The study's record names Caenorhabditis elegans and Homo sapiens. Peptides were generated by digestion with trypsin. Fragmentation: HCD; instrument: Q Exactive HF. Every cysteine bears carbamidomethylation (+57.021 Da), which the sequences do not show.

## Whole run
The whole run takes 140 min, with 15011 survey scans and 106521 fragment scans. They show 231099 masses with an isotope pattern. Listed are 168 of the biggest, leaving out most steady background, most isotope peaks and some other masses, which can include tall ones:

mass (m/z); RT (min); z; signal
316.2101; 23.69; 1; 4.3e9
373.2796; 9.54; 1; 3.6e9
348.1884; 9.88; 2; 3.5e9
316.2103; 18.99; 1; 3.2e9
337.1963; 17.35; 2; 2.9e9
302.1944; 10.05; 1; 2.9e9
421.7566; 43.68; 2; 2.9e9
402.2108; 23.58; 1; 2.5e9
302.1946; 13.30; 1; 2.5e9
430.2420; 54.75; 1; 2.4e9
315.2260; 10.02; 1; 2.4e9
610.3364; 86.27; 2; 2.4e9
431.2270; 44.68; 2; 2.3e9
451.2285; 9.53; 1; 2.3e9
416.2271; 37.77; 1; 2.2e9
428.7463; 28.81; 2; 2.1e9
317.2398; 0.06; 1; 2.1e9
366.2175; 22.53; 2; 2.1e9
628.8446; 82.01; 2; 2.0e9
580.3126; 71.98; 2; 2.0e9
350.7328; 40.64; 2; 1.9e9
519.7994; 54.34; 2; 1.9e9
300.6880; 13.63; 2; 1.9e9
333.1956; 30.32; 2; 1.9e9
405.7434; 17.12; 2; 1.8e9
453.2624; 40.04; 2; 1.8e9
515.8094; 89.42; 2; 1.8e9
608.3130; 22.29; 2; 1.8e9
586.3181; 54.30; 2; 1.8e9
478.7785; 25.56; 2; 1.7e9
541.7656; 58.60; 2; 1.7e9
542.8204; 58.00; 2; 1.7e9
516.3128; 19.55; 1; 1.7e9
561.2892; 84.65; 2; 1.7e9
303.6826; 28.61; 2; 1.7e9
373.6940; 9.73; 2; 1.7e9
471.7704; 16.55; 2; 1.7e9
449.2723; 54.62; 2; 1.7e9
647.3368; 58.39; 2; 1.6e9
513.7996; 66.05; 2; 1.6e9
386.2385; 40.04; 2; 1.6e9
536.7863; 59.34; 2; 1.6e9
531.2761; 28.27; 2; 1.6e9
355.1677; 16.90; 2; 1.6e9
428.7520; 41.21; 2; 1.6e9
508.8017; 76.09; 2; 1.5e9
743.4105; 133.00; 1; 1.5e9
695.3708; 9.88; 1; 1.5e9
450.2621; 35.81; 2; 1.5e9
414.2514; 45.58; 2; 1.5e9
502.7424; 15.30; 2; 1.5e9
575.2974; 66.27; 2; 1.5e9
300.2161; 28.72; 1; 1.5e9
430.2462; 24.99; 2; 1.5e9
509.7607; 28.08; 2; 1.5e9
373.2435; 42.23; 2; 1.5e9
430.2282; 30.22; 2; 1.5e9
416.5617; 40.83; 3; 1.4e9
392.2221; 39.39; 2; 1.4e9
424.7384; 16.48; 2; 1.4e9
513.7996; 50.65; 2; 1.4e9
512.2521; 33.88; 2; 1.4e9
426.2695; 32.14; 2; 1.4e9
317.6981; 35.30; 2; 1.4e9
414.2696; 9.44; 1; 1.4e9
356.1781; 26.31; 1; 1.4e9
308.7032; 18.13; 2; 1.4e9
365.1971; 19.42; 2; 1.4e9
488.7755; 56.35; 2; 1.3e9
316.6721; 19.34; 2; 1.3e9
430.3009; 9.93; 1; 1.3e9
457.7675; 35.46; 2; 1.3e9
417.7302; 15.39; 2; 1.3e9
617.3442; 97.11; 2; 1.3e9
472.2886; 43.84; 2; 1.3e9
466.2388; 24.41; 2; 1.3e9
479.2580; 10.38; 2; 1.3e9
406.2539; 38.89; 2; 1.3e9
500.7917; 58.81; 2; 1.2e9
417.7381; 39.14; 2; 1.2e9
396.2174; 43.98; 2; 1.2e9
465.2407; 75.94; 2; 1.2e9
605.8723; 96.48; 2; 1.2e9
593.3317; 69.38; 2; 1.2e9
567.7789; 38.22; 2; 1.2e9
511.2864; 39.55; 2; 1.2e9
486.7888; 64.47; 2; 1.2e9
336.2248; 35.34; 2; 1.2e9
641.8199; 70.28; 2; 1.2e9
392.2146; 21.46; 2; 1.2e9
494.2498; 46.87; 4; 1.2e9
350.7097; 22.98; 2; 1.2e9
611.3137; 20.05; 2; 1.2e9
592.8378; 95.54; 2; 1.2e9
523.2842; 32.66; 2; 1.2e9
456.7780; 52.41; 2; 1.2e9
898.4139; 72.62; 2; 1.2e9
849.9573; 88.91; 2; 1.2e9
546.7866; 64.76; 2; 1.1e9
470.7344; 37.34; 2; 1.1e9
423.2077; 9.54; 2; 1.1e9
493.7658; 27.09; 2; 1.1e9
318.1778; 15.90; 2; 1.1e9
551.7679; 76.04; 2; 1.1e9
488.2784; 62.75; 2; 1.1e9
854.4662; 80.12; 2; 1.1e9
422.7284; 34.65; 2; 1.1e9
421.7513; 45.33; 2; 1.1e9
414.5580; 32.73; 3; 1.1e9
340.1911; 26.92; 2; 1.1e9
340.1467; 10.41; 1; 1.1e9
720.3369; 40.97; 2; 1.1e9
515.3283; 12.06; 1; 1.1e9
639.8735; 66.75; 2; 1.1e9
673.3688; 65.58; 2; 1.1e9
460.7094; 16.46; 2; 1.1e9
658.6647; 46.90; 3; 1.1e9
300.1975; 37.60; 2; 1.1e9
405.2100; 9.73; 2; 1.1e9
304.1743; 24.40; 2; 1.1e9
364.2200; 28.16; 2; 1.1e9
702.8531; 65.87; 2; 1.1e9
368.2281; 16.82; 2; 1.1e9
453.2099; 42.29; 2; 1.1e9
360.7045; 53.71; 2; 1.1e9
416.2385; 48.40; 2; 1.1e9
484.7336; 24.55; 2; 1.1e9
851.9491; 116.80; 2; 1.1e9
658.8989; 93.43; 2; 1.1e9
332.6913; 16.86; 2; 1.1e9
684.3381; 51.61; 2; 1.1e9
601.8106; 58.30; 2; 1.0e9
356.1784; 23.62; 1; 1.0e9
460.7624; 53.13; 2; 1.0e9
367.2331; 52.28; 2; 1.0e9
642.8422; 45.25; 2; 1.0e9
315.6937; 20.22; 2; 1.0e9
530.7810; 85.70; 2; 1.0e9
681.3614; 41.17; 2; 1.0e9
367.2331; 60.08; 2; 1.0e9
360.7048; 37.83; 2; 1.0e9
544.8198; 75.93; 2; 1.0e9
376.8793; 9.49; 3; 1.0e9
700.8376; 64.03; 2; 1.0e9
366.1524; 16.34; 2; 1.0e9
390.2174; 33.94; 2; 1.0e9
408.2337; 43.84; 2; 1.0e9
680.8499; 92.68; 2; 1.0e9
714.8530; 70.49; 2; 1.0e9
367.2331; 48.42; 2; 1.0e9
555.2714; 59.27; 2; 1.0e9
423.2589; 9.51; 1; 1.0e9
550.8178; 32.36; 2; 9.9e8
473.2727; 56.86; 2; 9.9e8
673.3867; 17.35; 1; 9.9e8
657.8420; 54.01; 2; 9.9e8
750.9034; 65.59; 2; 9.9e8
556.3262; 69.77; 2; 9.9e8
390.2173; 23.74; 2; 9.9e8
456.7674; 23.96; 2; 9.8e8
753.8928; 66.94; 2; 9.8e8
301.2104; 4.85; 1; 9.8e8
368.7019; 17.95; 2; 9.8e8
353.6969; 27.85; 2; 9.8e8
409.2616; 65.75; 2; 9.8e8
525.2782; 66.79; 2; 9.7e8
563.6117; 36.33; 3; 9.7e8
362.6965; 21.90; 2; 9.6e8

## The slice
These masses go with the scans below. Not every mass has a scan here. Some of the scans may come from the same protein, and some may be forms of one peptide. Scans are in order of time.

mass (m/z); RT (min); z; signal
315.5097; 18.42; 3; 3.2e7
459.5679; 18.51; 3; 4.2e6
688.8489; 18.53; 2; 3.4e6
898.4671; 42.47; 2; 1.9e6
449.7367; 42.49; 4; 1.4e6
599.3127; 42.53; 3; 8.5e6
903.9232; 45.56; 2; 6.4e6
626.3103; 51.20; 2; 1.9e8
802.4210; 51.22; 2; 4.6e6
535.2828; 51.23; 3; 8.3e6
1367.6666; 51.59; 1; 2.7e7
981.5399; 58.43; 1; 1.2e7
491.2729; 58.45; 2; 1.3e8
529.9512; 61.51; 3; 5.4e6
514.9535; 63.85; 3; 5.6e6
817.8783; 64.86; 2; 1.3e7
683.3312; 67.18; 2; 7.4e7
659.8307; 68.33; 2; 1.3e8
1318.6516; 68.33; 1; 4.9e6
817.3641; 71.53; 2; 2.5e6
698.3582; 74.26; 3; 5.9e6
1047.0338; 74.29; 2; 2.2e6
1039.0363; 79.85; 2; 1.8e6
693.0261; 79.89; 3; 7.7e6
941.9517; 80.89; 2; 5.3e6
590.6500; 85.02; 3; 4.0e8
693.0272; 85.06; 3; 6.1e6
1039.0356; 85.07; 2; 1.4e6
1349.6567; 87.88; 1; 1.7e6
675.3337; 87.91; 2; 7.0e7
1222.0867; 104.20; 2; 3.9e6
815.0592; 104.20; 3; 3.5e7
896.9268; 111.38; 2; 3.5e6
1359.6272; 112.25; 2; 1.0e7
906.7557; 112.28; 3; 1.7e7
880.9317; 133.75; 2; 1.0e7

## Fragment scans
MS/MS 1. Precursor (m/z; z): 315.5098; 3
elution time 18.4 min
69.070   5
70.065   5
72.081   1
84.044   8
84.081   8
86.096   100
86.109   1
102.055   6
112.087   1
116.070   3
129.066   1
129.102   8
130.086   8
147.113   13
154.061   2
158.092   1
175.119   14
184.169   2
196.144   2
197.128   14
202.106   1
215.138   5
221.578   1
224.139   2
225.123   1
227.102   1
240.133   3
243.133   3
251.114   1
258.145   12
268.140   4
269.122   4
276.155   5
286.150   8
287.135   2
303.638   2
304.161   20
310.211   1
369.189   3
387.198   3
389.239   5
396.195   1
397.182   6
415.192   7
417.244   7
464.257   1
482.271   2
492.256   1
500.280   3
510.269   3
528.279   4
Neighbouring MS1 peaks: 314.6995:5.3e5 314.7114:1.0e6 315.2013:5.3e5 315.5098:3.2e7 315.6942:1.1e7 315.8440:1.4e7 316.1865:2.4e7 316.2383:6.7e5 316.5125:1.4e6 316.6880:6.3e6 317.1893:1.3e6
Candidates, best first:
#1 ERELIER	95%
Source protein: Calcium uniporter protein, mitochondrial (MCU, Q8NE86, Homo sapiens)
Peak identities:
86.096  immonium L/I
304.161  y2
175.119  y1
286.150  b2
84.044  immonium E-H2O
415.192  b3
417.244  y3
397.182  b3-H2O
102.055  a1
215.138  int EL-CO
268.140  b2-H2O
528.279  b4
269.122  b2-NH3
387.198  a3
510.269  b4-H2O
500.280  a4
243.133  int EL
287.135  y2-NH3
158.092  y1-NH3
112.087  immonium R-NH3
225.123  int EL-H2O

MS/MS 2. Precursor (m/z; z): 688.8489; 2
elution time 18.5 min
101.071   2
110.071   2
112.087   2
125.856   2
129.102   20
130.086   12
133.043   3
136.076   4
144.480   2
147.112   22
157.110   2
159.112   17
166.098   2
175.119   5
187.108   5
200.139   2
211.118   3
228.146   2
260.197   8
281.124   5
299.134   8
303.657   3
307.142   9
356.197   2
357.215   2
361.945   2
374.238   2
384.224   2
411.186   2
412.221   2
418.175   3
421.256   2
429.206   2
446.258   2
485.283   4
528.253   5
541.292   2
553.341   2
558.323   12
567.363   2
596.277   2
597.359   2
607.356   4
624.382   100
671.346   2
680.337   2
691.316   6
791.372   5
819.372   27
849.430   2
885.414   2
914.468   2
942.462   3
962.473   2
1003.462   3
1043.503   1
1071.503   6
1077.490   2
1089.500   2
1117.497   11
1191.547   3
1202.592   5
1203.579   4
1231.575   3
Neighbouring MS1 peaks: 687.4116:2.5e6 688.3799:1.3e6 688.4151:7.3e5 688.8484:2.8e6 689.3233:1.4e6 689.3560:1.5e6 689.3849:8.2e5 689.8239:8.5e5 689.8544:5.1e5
Candidates, best first:
#1 ARGNEYQPSNIK	99%
Source protein: Large ribosomal subunit protein bL34m (MRPL34, Q9BQ48, Homo sapiens)
Peak identities:
819.372  b7
147.112  y1
129.102  y1-H2O
558.323  y5
130.086  y1-NH3
1117.497  b10
260.197  y2
299.134  int PSN
691.316  b6
791.372  a7
281.124  int PSN-H2O
528.253  b5
136.076  immonium Y
211.118  b2-NH3
1003.462  b9
1089.500  a10
228.146  b2
374.238  y3
541.292  y5-NH3
112.087  immonium R-NH3
849.430  y7
101.071  immonium Q
412.221  int PSNI
680.337  precursor-NH3(2+)
357.215  y3-NH3

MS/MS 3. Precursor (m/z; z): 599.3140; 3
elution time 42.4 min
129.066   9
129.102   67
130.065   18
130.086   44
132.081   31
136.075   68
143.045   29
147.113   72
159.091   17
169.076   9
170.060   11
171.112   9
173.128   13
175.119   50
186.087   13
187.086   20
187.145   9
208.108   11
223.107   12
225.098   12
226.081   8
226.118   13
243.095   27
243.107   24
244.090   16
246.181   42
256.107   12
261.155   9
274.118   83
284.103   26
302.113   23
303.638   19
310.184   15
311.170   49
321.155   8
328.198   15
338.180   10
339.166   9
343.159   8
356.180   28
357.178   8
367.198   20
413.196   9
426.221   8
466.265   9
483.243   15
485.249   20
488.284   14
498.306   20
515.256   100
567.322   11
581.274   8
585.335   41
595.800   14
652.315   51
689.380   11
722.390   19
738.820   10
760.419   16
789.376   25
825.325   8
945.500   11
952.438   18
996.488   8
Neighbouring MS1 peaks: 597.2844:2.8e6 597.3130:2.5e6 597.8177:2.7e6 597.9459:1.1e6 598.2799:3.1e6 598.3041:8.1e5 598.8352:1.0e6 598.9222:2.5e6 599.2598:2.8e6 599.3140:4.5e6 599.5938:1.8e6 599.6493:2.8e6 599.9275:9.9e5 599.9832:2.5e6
Candidates, best first:
#1 RDLLSHENAATLNDVK	99%
Source protein: Calcium uniporter protein, mitochondrial (MCU, Q8NE86, Homo sapiens)
Peak identities:
147.113  y1
129.102  y1-H2O
130.086  y1-NH3
246.181  y2
585.335  b5
498.306  b4
722.390  b6
760.419  y7
483.243  b8(2+)
595.800  b11-H2O(2+)
945.500  y9
567.322  b5-H2O
689.380  y6
338.180  int LSH
343.159  int LND
426.221  b7(2+)
Probably mixed in: DWQSYYYHHPQDR [z=3] - y1 175.119, b2 302.113, y4 515.256, y5 652.315, y6 789.376, y7 952.438

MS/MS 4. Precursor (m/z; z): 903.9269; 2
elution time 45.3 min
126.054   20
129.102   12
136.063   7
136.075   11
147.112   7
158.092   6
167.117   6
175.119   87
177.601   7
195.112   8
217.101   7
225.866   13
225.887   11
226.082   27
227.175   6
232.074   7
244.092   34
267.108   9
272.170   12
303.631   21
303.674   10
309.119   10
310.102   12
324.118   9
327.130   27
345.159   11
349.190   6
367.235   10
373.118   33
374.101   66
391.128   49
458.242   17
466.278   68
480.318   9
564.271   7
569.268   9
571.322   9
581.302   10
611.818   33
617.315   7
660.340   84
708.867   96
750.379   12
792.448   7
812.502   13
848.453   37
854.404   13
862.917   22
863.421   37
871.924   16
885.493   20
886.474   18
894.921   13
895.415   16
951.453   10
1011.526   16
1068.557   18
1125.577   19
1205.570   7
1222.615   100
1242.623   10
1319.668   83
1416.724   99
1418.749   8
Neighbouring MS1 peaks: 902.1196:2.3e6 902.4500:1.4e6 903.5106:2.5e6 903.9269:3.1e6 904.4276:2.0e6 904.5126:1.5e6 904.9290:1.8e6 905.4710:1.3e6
Candidates, best first:
#1 QDM[+15.9949]PPPGGYGPIDYKR	99%
Source protein: NADH dehydrogenase [ubiquinone] 1 alpha subcomplex subunit 13 (NDUFA13, Q9P0J0, Homo sapiens)
Peak identities:
1222.615  y11
1416.724  y13
708.867  y13(2+)
175.119  y1
660.340  y12(2+)
1319.668  y12
466.278  y3
374.101  b3-NH3
391.128  b3
848.453  y7
244.092  b2
611.818  y11(2+)
373.118  b3-H2O
226.082  b2-H2O
327.130  b3-CH4SO
1125.577  y10
1068.557  y9
1011.526  y8
871.924  precursor-CH4SO(2+)
895.415  precursor-NH3(2+)
894.921  precursor-H2O(2+)
136.075  immonium Y
581.302  y4
569.268  int PPPGGY
195.112  int PP
564.271  y4-NH3
167.117  int PP-CO
349.190  int PPPG
158.092  y1-NH3

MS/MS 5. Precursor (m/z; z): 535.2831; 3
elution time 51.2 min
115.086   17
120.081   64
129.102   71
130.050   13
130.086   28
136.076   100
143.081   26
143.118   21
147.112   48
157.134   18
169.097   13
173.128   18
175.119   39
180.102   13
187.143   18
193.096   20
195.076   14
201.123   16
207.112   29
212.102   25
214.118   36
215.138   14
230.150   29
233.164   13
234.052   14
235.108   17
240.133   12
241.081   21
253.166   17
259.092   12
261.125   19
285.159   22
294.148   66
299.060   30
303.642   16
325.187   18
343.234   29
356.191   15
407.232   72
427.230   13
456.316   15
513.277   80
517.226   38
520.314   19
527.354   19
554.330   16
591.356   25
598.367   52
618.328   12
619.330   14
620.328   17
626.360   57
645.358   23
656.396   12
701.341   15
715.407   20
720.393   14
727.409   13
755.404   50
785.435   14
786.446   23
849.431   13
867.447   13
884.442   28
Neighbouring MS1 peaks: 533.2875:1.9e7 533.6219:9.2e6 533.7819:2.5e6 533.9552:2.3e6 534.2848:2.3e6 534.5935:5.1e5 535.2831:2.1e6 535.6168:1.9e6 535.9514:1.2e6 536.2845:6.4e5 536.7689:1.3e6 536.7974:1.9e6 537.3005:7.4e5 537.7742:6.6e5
Candidates, best first:
#1 LRENLEEEAIIM[+15.9949]K	99%
Source protein: NADH dehydrogenase [ubiquinone] 1 alpha subcomplex subunit 13 (NDUFA13, Q9P0J0, Homo sapiens)
Peak identities:
513.277  b4
407.232  y3
129.102  y1-H2O
294.148  y2
626.360  b5
598.367  a5
755.404  b6
147.112  y1
343.234  y3-CH4SO
230.150  y2-CH4SO
884.442  b7
130.086  y1-NH3
591.356  y5
527.354  y5-CH4SO
520.314  y4
253.166  b2-NH3
456.316  y4-CH4SO
720.393  y6
785.435  y7-CH4SO
849.431  y7
727.409  a6
656.396  y6-CH4SO

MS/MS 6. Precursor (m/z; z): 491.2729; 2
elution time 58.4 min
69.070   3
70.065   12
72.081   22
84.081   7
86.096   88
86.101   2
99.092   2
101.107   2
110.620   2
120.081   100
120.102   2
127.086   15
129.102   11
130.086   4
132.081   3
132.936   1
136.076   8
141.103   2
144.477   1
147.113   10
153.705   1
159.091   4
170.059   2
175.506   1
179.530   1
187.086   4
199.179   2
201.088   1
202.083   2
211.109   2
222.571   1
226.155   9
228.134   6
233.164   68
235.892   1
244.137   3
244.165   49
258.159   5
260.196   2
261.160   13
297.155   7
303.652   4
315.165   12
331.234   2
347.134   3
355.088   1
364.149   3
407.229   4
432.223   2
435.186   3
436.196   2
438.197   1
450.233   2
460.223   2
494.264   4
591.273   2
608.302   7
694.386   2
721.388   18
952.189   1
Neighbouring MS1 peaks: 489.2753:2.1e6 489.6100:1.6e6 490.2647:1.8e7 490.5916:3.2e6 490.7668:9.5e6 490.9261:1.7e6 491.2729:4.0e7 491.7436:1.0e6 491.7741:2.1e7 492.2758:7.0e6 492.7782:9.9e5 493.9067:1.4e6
Candidates, best first:
#1 FIINSYPK	99%
Source protein: Small ribosomal subunit protein mS39 (PTCD3, Q96EY7, Homo sapiens)
Peak identities:
120.081  immonium F
86.096  immonium L/I
233.164  a2
244.165  y2
721.388  y6
261.160  b2
70.065  immonium P
315.165  int INS
129.102  y1-H2O
147.113  y1
226.155  y2-H2O
136.076  immonium Y
297.155  int INS-H2O
608.302  y5
84.081  immonium K-NH3
228.134  int IN
407.229  y3
130.086  y1-NH3
494.264  y4
101.107  immonium K
202.083  int NS
591.273  y5-NH3

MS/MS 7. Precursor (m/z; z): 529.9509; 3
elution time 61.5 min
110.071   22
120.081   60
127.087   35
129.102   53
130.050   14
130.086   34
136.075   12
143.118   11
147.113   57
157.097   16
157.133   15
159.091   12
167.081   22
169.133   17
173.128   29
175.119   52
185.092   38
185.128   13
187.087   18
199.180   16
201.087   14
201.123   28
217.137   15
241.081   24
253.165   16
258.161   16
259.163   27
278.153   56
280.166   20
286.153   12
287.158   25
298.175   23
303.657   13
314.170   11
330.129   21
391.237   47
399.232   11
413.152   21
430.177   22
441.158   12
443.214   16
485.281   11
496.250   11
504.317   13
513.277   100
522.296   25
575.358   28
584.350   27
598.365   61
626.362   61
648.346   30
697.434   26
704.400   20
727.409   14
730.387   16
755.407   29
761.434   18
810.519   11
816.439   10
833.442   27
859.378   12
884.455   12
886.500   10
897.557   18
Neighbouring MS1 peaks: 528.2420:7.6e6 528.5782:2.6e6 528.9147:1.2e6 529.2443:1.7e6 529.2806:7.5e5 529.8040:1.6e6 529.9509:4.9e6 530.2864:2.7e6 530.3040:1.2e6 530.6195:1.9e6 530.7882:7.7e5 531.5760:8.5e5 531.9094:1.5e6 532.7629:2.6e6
Compared with scan 5, this peptide measures about 16.00 Da lighter. The peaks in common include that scan's b4, b5, b6 and y1. Shifted by that mass: scan 5's y2 to 278.153, y3 to 391.237, y4 to 504.317, y5 to 575.358, y6 to 704.400.
Candidates, best first:
#1 LRENLEEEAIIMK	99%
Source protein: NADH dehydrogenase [ubiquinone] 1 alpha subcomplex subunit 13 (NDUFA13, Q9P0J0, Homo sapiens)
Peak identities:
513.277  b4
598.365  a5
626.362  b5
147.113  y1
278.153  y2
129.102  y1-H2O
391.237  y3
127.087  b2-NH3(2+)
130.086  y1-NH3
755.407  b6
575.358  y5
833.442  y7
330.129  int EEA
704.400  y6
443.214  int EEAI
253.165  b2-NH3
727.409  a6
504.317  y4
485.281  a4
496.250  b4-NH3
399.232  b3
314.170  int EAI

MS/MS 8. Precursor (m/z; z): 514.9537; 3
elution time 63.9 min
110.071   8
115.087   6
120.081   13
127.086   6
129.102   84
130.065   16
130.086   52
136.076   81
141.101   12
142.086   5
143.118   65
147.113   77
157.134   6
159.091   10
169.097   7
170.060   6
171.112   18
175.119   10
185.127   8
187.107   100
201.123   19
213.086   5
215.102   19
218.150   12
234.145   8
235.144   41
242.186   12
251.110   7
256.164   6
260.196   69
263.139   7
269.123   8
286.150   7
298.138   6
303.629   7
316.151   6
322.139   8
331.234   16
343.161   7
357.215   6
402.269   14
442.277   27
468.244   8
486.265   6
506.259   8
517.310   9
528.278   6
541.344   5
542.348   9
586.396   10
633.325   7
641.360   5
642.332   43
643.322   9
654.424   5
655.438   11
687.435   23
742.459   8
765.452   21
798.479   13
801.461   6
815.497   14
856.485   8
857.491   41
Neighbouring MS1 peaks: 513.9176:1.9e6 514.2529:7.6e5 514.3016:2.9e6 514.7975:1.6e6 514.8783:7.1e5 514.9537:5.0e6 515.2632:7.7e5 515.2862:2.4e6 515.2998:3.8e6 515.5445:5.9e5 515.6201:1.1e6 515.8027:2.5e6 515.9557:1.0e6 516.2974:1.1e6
Candidates, best first:
#1 ERELIERLEDLK	90%
Source protein: Calcium uniporter protein, mitochondrial (MCU, Q8NE86, Homo sapiens)
Peak identities:
129.102  y1-H2O
147.113  y1
260.196  y2
130.086  y1-NH3
642.332  b10(2+)
242.186  y2-H2O
269.123  b2-NH3
633.325  b10-H2O(2+)
286.150  b2
357.215  y3-H2O
528.278  b4
641.360  b5
Probably mixed in: DVQTALALAK [z=2] - b2 215.102, y2 218.150, y3 331.234, b3 343.161, y4 402.269, y6 586.396, y7 687.435, y8 815.497

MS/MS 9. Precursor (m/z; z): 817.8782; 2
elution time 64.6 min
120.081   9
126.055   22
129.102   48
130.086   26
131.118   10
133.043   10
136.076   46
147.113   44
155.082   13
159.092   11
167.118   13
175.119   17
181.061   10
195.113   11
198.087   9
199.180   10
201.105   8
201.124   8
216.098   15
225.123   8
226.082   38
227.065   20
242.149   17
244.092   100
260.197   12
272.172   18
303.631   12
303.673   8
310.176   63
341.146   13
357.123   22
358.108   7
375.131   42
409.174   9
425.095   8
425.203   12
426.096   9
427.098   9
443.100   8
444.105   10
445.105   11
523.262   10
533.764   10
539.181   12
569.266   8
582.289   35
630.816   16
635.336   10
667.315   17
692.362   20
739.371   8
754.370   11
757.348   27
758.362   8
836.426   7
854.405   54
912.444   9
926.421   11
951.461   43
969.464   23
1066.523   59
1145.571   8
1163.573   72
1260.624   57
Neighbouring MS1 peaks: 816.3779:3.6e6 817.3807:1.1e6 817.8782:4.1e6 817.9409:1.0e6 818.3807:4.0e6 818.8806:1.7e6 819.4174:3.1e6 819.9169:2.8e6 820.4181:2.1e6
Candidates, best first:
#1 QDMPPPGGYGPIDYK	99%
Source protein: NADH dehydrogenase [ubiquinone] 1 alpha subcomplex subunit 13 (NDUFA13, Q9P0J0, Homo sapiens)
Peak identities:
244.092  b2
1163.573  y11
310.176  y2
1066.523  y10
1260.624  y12
129.102  y1-H2O
136.076  immonium Y
147.113  y1
951.461  y9-H2O
375.131  b3
226.082  b2-H2O
582.289  y11(2+)
130.086  y1-NH3
969.464  y9
357.123  b3-H2O
227.065  b2-NH3
692.362  y6
630.816  y12(2+)
216.098  a2
155.082  int PG
167.118  int PP-CO
425.203  y3
195.113  int PP
635.336  y5
533.764  y10(2+)
912.444  y8
1145.571  y11-H2O
358.108  b3-NH3

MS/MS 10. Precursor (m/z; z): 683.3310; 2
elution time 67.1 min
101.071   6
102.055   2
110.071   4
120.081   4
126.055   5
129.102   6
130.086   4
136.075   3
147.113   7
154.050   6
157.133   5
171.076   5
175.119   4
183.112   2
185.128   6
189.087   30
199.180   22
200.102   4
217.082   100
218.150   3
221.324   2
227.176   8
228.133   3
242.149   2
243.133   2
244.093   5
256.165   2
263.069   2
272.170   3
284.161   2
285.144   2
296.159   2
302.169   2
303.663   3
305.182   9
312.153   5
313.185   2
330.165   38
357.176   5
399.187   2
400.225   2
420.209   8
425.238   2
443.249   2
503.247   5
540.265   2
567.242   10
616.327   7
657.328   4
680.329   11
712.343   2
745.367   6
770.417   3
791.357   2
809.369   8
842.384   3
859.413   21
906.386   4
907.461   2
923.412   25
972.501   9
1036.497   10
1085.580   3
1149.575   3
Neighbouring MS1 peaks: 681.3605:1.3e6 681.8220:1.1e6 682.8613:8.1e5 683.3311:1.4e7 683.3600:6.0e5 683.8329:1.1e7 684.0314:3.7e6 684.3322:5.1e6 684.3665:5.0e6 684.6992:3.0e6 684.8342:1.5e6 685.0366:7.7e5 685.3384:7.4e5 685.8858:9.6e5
Candidates, best first:
#1 SELLNELM[+15.9949]DSAK	99%
Source protein: Small ribosomal subunit protein mS39 (PTCD3, Q96EY7, Homo sapiens)
Peak identities:
217.082  b2
330.165  b3
189.087  a2
923.412  y8
199.180  int LL-CO
859.413  y8-CH4SO
680.329  y6
1036.497  y9
567.242  y5
972.501  y9-CH4SO
305.182  y3
227.176  int LL
420.209  y4
809.369  y7
616.327  y6-CH4SO
147.113  y1
129.102  y1-H2O
745.367  y7-CH4SO
312.153  b3-H2O
357.176  int LNE
503.247  y5-CH4SO
244.093  int NE
130.086  y1-NH3
906.386  y8-NH3
1085.580  y10-CH4SO
228.133  int LN
1149.575  y10
218.150  y2
540.265  b5-NH3
425.238  b4-H2O
243.133  int EL
102.055  immonium E
302.169  a3
263.069  int M[+15.9949]D
443.249  b4
791.357  y7-H2O

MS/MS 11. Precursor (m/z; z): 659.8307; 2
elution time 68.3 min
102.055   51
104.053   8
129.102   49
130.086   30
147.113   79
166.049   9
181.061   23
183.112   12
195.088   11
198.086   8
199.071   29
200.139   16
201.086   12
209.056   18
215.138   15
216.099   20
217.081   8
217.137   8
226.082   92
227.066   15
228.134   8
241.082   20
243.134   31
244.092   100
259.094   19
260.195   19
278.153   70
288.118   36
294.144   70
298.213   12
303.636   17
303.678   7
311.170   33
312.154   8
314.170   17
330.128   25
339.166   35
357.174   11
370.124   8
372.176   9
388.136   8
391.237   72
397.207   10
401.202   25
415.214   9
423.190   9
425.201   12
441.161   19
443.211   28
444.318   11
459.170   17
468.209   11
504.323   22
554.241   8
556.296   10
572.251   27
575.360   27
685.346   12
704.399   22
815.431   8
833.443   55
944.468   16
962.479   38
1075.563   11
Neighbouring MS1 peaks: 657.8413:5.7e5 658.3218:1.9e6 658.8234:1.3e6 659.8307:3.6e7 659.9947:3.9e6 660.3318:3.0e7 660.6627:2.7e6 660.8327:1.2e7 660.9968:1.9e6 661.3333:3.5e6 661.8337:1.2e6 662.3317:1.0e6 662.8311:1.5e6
Against scan 7, the neutral mass is about 269.18 Da lighter. Recurring here: scan 7's y1, y2, y3, y4, y5, y6 and y7. Shifted by that mass: scan 7's b4 to 244.092 (b2 here), b5 to 357.174 (b3 here).
Candidates, best first:
#1 ENLEEEAIIMK	99%
Source protein: NADH dehydrogenase [ubiquinone] 1 alpha subcomplex subunit 13 (NDUFA13, Q9P0J0, Homo sapiens)
Peak identities:
244.092  b2
226.082  b2-H2O
147.113  y1
391.237  y3
278.153  y2
833.443  y7
102.055  a1
129.102  y1-H2O
962.479  y8
339.166  b3-H2O
243.134  int LE
130.086  y1-NH3
443.211  int EEAI
575.360  y5
330.128  int EEA
504.323  y4
704.399  y6
216.099  a2
241.082  int EE-H2O
259.094  int EE
459.170  int EEEA
314.170  int EAI
200.139  int NL-CO
944.468  y8-H2O
227.066  b2-NH3
215.138  int LE-CO
298.213  int AII
201.086  int EA
357.174  b3
468.209  b4-H2O
1075.563  y9
372.176  int LEE
370.124  int EEE-H2O
228.134  int NL
104.053  immonium M
388.136  int EEE
815.431  y7-H2O

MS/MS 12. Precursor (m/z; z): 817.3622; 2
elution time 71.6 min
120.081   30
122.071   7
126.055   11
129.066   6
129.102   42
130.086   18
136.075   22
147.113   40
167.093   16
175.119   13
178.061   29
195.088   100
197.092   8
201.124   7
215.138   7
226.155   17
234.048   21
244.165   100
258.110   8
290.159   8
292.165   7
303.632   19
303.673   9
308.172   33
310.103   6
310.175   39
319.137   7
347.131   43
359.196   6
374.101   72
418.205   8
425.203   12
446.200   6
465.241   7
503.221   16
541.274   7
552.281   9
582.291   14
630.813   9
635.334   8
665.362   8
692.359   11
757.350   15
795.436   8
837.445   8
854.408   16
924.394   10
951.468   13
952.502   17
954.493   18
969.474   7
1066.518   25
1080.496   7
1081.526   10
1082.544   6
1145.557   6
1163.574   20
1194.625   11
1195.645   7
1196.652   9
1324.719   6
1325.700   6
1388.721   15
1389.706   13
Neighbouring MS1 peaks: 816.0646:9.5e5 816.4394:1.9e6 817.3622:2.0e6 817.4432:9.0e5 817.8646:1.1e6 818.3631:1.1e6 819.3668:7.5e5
Compared with scan 9, this peptide measures about 1.03 Da lighter. Shared peaks include scan 9's y3, y5, y6, y9, y10, y11, y11(2+) and y12(2+). Moved by the same mass: scan 9's b3 to 374.101.
Candidates, best first:
#1 [-17.0265]-QDM[+15.9949]PPPGGYGPIDYK	99%
Source protein: NADH dehydrogenase [ubiquinone] 1 alpha subcomplex subunit 13 (NDUFA13, Q9P0J0, Homo sapiens)
Peak identities:
374.101  b3
129.102  y1-H2O
147.113  y1
310.175  y2
1066.518  y10
136.075  immonium Y
1163.574  y11
130.086  y1-NH3
582.291  y11(2+)
951.468  y9-H2O
425.203  y3
692.359  y6
630.813  y12(2+)
635.334  y5
292.165  y2-H2O
969.474  y9
310.103  b3-CH4SO
1145.557  y11-H2O
Probably mixed in: GHLESSLLSHLVDPK [z=2] - b2 195.088, y2 244.165, b3 308.172, y7 795.436, b8 837.445, b13 1388.721

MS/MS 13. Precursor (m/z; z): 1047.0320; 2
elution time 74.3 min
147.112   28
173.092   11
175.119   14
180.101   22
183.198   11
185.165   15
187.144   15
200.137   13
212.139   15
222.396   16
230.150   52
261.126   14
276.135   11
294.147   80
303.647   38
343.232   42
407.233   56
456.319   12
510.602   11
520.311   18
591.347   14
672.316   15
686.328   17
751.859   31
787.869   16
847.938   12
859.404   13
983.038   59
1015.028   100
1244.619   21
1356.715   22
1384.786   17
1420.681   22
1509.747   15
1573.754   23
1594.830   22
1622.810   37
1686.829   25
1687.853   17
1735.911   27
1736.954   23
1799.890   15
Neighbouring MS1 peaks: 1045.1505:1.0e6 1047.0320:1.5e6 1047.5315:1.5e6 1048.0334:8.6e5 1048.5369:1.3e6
Against scan 5, the neutral mass is about 489.22 Da heavier. Recurring here: scan 5's y1, y2, y3, y4 and y5. Moved by the same mass: scan 5's b6 to 1244.619 (b10 here).
Candidates, best first:
#1 TLQM[+15.9949]LRENLEEEAIIM[+15.9949]K	90%
Source protein: NADH dehydrogenase [ubiquinone] 1 alpha subcomplex subunit 13 (NDUFA13, Q9P0J0, Homo sapiens)
Peak identities:
1015.028  precursor-CH4SO(2+)
294.147  y2
407.233  y3
230.150  y2-CH4SO
343.232  y3-CH4SO
751.859  b12(2+)
147.112  y1
1735.911  b15-CH4SO
1686.829  b14
1573.754  b13
1244.619  b10
520.311  y4
1509.747  b13-CH4SO
187.144  a2
1799.890  b15
591.347  y5
456.319  y4-CH4SO
276.135  y2-H2O

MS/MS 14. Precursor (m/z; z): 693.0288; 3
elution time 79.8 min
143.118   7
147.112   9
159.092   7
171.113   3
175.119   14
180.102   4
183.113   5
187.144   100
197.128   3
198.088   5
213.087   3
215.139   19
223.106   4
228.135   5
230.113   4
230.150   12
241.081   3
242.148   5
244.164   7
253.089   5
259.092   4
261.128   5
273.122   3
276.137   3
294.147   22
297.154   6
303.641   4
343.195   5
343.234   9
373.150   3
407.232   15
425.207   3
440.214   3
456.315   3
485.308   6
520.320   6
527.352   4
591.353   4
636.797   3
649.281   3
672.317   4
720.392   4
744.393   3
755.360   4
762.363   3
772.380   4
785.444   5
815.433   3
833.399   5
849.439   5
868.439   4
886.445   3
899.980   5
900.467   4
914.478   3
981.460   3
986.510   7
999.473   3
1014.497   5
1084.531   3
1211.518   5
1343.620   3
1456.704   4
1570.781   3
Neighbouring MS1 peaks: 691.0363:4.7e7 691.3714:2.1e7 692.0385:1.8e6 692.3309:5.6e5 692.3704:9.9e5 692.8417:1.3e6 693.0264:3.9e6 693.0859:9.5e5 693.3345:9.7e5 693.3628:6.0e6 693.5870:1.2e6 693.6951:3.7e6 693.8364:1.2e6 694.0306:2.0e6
Against scan 13, this peptide measures about 15.98 Da lighter. Recurring here: that scan's y1, y2, y3, y4 and y5.
Candidates, best first:
#1 TLQMLRENLEEEAIIM[+15.9949]K	99%
Source protein: NADH dehydrogenase [ubiquinone] 1 alpha subcomplex subunit 13 (NDUFA13, Q9P0J0, Homo sapiens)
Peak identities:
187.144  a2
294.147  y2
215.139  b2
407.232  y3
230.150  y2-CH4SO
343.234  y3-CH4SO
147.112  y1
986.510  b8
520.320  y4
343.195  b3
228.135  int NL
849.439  y7
785.444  y7-CH4SO
261.128  int IM[+15.9949]
242.148  int LQ
591.353  y5
527.352  y5-CH4SO
720.392  y6
259.092  int EE
276.137  y2-H2O
197.128  b2-H2O
241.081  int EE-H2O
914.478  y8-CH4SO
456.315  y4-CH4SO

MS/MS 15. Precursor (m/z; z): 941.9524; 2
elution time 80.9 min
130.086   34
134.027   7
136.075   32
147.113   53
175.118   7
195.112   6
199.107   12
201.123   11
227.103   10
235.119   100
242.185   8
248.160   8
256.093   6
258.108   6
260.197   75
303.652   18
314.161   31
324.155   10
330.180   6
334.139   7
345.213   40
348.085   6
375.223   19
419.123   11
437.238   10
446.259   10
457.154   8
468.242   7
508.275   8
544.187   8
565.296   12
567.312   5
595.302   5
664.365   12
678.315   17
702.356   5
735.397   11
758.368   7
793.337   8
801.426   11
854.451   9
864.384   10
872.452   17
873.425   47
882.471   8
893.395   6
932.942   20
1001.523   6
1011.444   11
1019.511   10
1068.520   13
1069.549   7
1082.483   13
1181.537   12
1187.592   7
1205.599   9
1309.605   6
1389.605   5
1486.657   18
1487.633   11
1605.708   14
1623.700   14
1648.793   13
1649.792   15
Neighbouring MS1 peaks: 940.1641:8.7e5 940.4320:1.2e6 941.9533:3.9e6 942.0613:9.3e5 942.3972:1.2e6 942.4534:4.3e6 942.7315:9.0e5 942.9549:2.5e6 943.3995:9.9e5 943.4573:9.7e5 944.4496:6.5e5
Candidates, best first: none found

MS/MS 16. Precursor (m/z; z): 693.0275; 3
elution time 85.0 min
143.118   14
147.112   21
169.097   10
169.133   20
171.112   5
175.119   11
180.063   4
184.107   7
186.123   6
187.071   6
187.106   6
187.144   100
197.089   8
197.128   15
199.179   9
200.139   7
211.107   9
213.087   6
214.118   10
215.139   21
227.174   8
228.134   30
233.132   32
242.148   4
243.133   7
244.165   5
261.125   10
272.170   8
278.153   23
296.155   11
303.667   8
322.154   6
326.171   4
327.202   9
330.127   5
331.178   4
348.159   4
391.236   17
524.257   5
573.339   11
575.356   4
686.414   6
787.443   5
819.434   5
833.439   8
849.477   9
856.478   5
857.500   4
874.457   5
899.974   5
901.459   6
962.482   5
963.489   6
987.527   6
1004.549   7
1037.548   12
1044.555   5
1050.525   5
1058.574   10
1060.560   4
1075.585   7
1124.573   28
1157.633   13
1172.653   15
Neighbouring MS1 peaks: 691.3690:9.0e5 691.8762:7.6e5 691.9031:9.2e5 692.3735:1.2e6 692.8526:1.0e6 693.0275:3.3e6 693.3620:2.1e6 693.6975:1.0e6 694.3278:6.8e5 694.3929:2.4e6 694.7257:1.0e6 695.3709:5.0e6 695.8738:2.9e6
Relative to scan 13, the neutral mass is about 15.99 Da lighter. The peaks in common include scan 13's y1. Shifted by that mass: that scan's y2 to 278.153, y3 to 391.236, y5 to 575.356.
Candidates, best first:
#1 TLQM[+15.9949]LRENLEEEAIIMK	99%
Source protein: NADH dehydrogenase [ubiquinone] 1 alpha subcomplex subunit 13 (NDUFA13, Q9P0J0, Homo sapiens)
Peak identities:
187.144  a2
278.153  y2
147.112  y1
215.139  b2
391.236  y3
197.128  b2-H2O
261.125  y2-NH3
833.439  y7
963.489  y8 M+1
962.482  y8
330.127  int EEA
326.171  b3-NH3
575.356  y5
Probably mixed in: VQVALEELQDLK [z=2] - b2 228.134, b3 327.202, y8 987.527, y9 1058.574, y10 1157.633

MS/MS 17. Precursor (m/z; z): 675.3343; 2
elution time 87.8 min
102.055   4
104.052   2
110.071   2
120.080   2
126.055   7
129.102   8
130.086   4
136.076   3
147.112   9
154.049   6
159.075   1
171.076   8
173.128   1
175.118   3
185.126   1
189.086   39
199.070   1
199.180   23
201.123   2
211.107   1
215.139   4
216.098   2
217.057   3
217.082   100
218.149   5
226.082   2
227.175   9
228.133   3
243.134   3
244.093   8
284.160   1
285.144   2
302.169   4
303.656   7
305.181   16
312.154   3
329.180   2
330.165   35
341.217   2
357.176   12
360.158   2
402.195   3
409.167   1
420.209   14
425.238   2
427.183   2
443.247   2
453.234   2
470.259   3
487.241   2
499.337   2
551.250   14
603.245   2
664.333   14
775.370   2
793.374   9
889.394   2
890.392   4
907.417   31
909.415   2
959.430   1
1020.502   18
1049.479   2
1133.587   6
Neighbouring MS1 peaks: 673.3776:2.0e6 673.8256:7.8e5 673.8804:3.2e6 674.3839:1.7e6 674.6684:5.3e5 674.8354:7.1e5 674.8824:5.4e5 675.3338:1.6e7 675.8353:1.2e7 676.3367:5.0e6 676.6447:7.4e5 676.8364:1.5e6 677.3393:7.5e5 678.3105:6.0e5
Against scan 10, the neutral mass is about 15.99 Da lighter. The peaks in common include scan 10's b2, b3, b4, y1, y2, y3 and y4. Moved by the same mass: that scan's y5 to 551.250, y6 to 664.333, y7 to 793.374, y8 to 907.417, y9 to 1020.502.
Candidates, best first:
#1 SELLNELMDSAK	99%
Source protein: Small ribosomal subunit protein mS39 (PTCD3, Q96EY7, Homo sapiens)
Peak identities:
217.082  b2
189.086  a2
330.165  b3
907.417  y8
199.180  int LL-CO
1020.502  y9
305.181  y3
551.250  y5
420.209  y4
664.333  y6
357.176  int LNE
793.374  y7
147.112  y1
227.175  int LL
244.093  int NE
129.102  y1-H2O
1133.587  y10
218.149  y2
890.392  y8-NH3
130.086  y1-NH3
102.055  immonium E
215.139  int EL-CO
302.169  a3
312.154  b3-H2O
402.195  y4-H2O
228.133  int LN
470.259  int ELLN
243.134  int EL
226.082  int NE-H2O
216.098  int NE-CO
775.370  y7-H2O
201.123  y2-NH3
425.238  b4-H2O
360.158  int LMD
104.052  immonium M
443.247  b4
341.217  int LLN
199.070  b2-H2O
159.075  int SA

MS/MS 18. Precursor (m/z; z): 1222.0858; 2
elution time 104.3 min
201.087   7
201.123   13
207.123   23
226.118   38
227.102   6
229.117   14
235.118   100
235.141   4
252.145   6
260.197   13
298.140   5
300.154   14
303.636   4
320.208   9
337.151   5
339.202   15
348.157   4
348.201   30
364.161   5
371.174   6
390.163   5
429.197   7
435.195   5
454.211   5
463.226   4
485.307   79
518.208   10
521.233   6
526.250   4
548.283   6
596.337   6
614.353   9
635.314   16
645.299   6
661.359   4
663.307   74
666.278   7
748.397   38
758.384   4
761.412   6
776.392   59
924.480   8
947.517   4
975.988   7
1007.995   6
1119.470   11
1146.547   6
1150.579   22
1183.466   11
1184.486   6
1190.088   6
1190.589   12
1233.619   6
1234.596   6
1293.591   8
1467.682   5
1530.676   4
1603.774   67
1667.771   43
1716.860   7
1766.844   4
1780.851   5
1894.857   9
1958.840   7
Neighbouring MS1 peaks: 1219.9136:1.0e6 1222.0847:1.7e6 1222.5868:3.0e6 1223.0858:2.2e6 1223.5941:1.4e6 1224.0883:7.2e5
Candidates, best first:
#1 DIAEPHIPCLM[+15.9949]PEYFEPQIK	99%
Source protein: Small ribosomal subunit protein mS39 (PTCD3, Q96EY7, Homo sapiens)
Peak identities:
235.118  int PH
485.307  y4
663.307  b6
1603.774  y13-CH4SO
776.392  b7
1667.771  y13
748.397  a7
226.118  int PQ
348.201  int PHI
207.123  int PH-CO
1150.579  y9
635.314  a6
339.202  int PQI
229.117  b2
300.154  b3
260.197  y2
201.123  a2
1190.589  precursor-CH4SO(2+) M+1
518.208  int PCLM[+15.9949]
1894.857  b16-CH4SO
614.353  y5
1293.591  b11
924.480  y7
975.988  y16-CH4SO(2+)
666.278  int PEYFE
1716.860  y14-CH4SO
429.197  b4
201.087  int AE
1958.840  b16
1146.547  b10
1190.088  precursor-CH4SO(2+)
371.174  int IPC
761.412  y6
227.102  int EP
1007.995  y16(2+)
596.337  y5-H2O
645.299  b6-H2O
1233.619  y10-CH4SO
298.140  int AEP
1780.851  y14
390.163  int PEY
435.195  int AEPH
364.161  int EPH
526.250  b5
758.384  b7-H2O

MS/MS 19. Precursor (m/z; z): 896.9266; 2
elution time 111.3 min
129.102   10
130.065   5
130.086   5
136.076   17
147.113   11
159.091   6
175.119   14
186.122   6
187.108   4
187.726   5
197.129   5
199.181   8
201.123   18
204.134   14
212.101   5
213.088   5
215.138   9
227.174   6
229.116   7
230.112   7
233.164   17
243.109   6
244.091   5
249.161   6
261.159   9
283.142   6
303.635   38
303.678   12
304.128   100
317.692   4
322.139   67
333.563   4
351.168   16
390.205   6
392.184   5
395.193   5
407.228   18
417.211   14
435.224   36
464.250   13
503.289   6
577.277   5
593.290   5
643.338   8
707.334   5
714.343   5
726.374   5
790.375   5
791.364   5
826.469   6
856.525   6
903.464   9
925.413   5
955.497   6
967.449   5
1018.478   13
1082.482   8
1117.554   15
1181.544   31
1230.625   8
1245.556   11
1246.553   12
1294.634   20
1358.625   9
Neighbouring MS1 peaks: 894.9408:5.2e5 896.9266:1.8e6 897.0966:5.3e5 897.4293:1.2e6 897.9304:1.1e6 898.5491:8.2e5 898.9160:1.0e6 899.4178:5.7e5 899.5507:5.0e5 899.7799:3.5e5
Candidates, best first:
#1 SSFIIYDIM[+15.9949]NELM[+15.9949]GK	99%
Source protein: Small ribosomal subunit protein mS39 (PTCD3, Q96EY7, Homo sapiens)
Peak identities:
304.128  b3-H2O
322.139  b3
435.224  b4
1181.544  y10-CH4SO
1294.634  y11-CH4SO
201.123  int DI-CO
407.228  a4
136.076  immonium Y
233.164  int FI-CO
351.168  y3
417.211  b4-H2O
204.134  y2
1018.478  y9-CH4SO
464.250  y4
1246.553  y10 M+1
1245.556  y10
147.113  y1
129.102  y1-H2O
261.159  int FI
1358.625  y11
1082.482  y9
199.181  int II-CO
643.338  y6-CH4SO
229.116  int DI
227.174  int II
186.122  y2-H2O
790.375  y7-CH4SO
130.086  y1-NH3
593.290  y5
707.334  y6
967.449  y8
244.091  int NE
187.108  y2-NH3

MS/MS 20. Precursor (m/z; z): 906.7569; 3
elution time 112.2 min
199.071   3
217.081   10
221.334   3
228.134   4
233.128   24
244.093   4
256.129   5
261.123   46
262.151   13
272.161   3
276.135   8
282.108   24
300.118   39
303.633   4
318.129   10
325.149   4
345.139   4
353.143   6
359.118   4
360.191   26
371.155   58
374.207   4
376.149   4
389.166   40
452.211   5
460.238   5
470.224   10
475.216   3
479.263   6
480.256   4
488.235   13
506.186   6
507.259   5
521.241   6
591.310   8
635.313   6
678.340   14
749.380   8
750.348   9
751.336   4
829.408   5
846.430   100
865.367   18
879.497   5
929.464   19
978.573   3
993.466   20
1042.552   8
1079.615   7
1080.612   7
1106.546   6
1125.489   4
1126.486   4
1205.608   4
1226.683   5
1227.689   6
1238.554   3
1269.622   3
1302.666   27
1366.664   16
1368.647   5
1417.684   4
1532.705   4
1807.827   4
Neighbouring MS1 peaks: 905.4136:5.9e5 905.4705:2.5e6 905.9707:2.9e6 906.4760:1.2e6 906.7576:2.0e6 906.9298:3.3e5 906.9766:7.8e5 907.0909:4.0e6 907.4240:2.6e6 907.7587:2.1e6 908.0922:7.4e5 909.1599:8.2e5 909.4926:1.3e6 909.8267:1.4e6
Candidates, best first:
#1 DTTAVPYVFQDDPYLM[+15.9949]PASSLESR	99%
Source protein: Small ribosomal subunit protein mS39 (PTCD3, Q96EY7, Homo sapiens)
Peak identities:
846.430  y8
371.155  b4-H2O
261.123  int PY
389.166  b4
300.118  b3-H2O
1302.666  y12-CH4SO
360.191  int VPY
233.128  int PY-CO
993.466  y9
929.464  y9-CH4SO
1366.664  y12
678.340  y6
488.235  b5
262.151  y2
217.081  b2
470.224  b5-H2O
318.129  b3
750.348  int PYVFQD
276.135  int FQ
749.380  y7
1042.552  y10-CH4SO
591.310  y5
1106.546  y10
506.186  int FQDD
635.313  y11(2+)
521.241  int PYLM[+15.9949]
460.238  a5
256.129  int PAS
507.259  int PYVF
829.408  b8-H2O
244.093  int QD
374.207  int PYL
1205.608  y11-CH4SO
376.149  int DPY
359.118  int QDD
1269.622  y11
199.071  b2-H2O
272.161  int TAV

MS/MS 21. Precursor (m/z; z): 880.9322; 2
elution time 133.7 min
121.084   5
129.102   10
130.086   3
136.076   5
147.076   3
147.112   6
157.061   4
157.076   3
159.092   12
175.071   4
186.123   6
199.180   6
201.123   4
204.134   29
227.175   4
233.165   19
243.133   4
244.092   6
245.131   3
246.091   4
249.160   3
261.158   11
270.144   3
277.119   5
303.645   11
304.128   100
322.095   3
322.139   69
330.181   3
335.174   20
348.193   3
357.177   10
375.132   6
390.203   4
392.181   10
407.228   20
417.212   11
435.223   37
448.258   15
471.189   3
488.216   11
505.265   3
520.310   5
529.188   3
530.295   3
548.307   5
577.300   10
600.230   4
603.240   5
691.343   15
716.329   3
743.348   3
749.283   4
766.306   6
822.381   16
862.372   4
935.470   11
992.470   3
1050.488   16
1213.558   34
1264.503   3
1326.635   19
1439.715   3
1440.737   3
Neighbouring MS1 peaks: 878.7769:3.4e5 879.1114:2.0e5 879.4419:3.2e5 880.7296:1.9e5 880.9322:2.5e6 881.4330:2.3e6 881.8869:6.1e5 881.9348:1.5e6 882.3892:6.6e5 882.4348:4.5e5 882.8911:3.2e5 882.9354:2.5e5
Relative to scan 19, the neutral mass is about 31.99 Da lighter. Shared peaks include scan 19's b3, b4, y1 and y2. Moved by the same mass: scan 19's y8 to 935.470, y9 to 1050.488, y10 to 1213.558, y11 to 1326.635.
Candidates, best first:
#1 SSFIIYDIMNELMGK	99%
Source protein: Small ribosomal subunit protein mS39 (PTCD3, Q96EY7, Homo sapiens)
Peak identities:
304.128  b3-H2O
322.139  b3
435.223  b4
1213.558  y10
204.134  y2
407.228  a4
335.174  y3
1326.635  y11
233.165  int FI-CO
822.381  y7
1050.488  y9
448.258  y4
691.343  y6
935.470  y8
417.212  b4-H2O
488.216  int IMNE
261.158  int FI
129.102  y1-H2O
392.181  int IYD
357.177  int NEL
577.300  y5
147.112  y1
186.123  y2-H2O
244.092  int NE
199.180  int II-CO
375.132  int MNE
136.076  immonium Y
520.310  a5
548.307  b5
175.071  b2
157.061  b2-H2O
227.175  int II
243.133  int EL
246.091  int MN
147.076  a2
245.131  int IM
130.086  y1-NH3
1439.715  y12
348.193  int SFI
530.295  b5-H2O
330.181  int SFI-H2O
505.265  int IIYD

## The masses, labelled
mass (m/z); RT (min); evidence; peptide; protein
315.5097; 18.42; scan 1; ERELIER; MCU
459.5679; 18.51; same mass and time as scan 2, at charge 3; ARGNEYQPSNIK; MRPL34
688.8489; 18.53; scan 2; ARGNEYQPSNIK; MRPL34
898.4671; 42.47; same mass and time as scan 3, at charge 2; RDLLSHENAATLNDVK; MCU
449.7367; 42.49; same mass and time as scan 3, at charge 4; RDLLSHENAATLNDVK; MCU
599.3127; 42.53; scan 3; RDLLSHENAATLNDVK; MCU
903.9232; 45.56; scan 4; QDM[+15.9949]PPPGGYGPIDYKR; NDUFA13
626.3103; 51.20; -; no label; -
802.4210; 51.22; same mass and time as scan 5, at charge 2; LRENLEEEAIIM[+15.9949]K; NDUFA13
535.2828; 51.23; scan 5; LRENLEEEAIIM[+15.9949]K; NDUFA13
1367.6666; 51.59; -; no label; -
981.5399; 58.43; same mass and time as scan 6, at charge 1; FIINSYPK; PTCD3
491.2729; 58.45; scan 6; FIINSYPK; PTCD3
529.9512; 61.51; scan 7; LRENLEEEAIIMK; NDUFA13
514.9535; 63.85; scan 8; ERELIERLEDLK; MCU
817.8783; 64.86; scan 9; QDMPPPGGYGPIDYK; NDUFA13
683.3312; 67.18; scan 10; SELLNELM[+15.9949]DSAK; PTCD3
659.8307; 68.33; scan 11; ENLEEEAIIMK; NDUFA13
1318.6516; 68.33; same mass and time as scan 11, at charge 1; ENLEEEAIIMK; NDUFA13
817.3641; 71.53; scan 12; [-17.0265]-QDM[+15.9949]PPPGGYGPIDYK; NDUFA13
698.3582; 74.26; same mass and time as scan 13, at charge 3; TLQM[+15.9949]LRENLEEEAIIM[+15.9949]K; NDUFA13
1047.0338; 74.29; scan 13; TLQM[+15.9949]LRENLEEEAIIM[+15.9949]K; NDUFA13
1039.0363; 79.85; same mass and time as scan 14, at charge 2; TLQMLRENLEEEAIIM[+15.9949]K; NDUFA13
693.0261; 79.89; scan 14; TLQMLRENLEEEAIIM[+15.9949]K; NDUFA13
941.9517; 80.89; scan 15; no label; -
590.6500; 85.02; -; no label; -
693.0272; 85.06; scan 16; TLQM[+15.9949]LRENLEEEAIIMK; NDUFA13
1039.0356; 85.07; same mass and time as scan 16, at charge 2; TLQM[+15.9949]LRENLEEEAIIMK; NDUFA13
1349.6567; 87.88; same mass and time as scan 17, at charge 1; SELLNELMDSAK; PTCD3
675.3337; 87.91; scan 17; SELLNELMDSAK; PTCD3
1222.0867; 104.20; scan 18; DIAEPHIPCLM[+15.9949]PEYFEPQIK; PTCD3
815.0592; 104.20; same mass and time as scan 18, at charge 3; DIAEPHIPCLM[+15.9949]PEYFEPQIK; PTCD3
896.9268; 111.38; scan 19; SSFIIYDIM[+15.9949]NELM[+15.9949]GK; PTCD3
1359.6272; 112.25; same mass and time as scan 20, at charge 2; DTTAVPYVFQDDPYLM[+15.9949]PASSLESR; PTCD3
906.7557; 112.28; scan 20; DTTAVPYVFQDDPYLM[+15.9949]PASSLESR; PTCD3
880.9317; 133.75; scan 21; SSFIIYDIMNELMGK; PTCD3

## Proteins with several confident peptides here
- Scans 1, 3 and 8: 3 peptides of Calcium uniporter protein, mitochondrial (MCU, Q8NE86, Homo sapiens). These scans cover residues 165-180 and 200-211 of its 351 residues.
- Scans 4, 5, 7, 9, 11, 12, 13, 14 and 16: 5 peptides of NADH dehydrogenase [ubiquinone] 1 alpha subcomplex subunit 13 (NDUFA13, Q9P0J0, Homo sapiens). These scans cover residues 8-23 and 83-99 of its 144 residues.
- Scans 6, 10, 17, 18, 19, 20 and 21: 5 peptides of Small ribosomal subunit protein mS39 (PTCD3, Q96EY7, Homo sapiens). These scans cover residues 81-104, 119-126, 131-150, 389-403 and 608-619 of its 689 residues.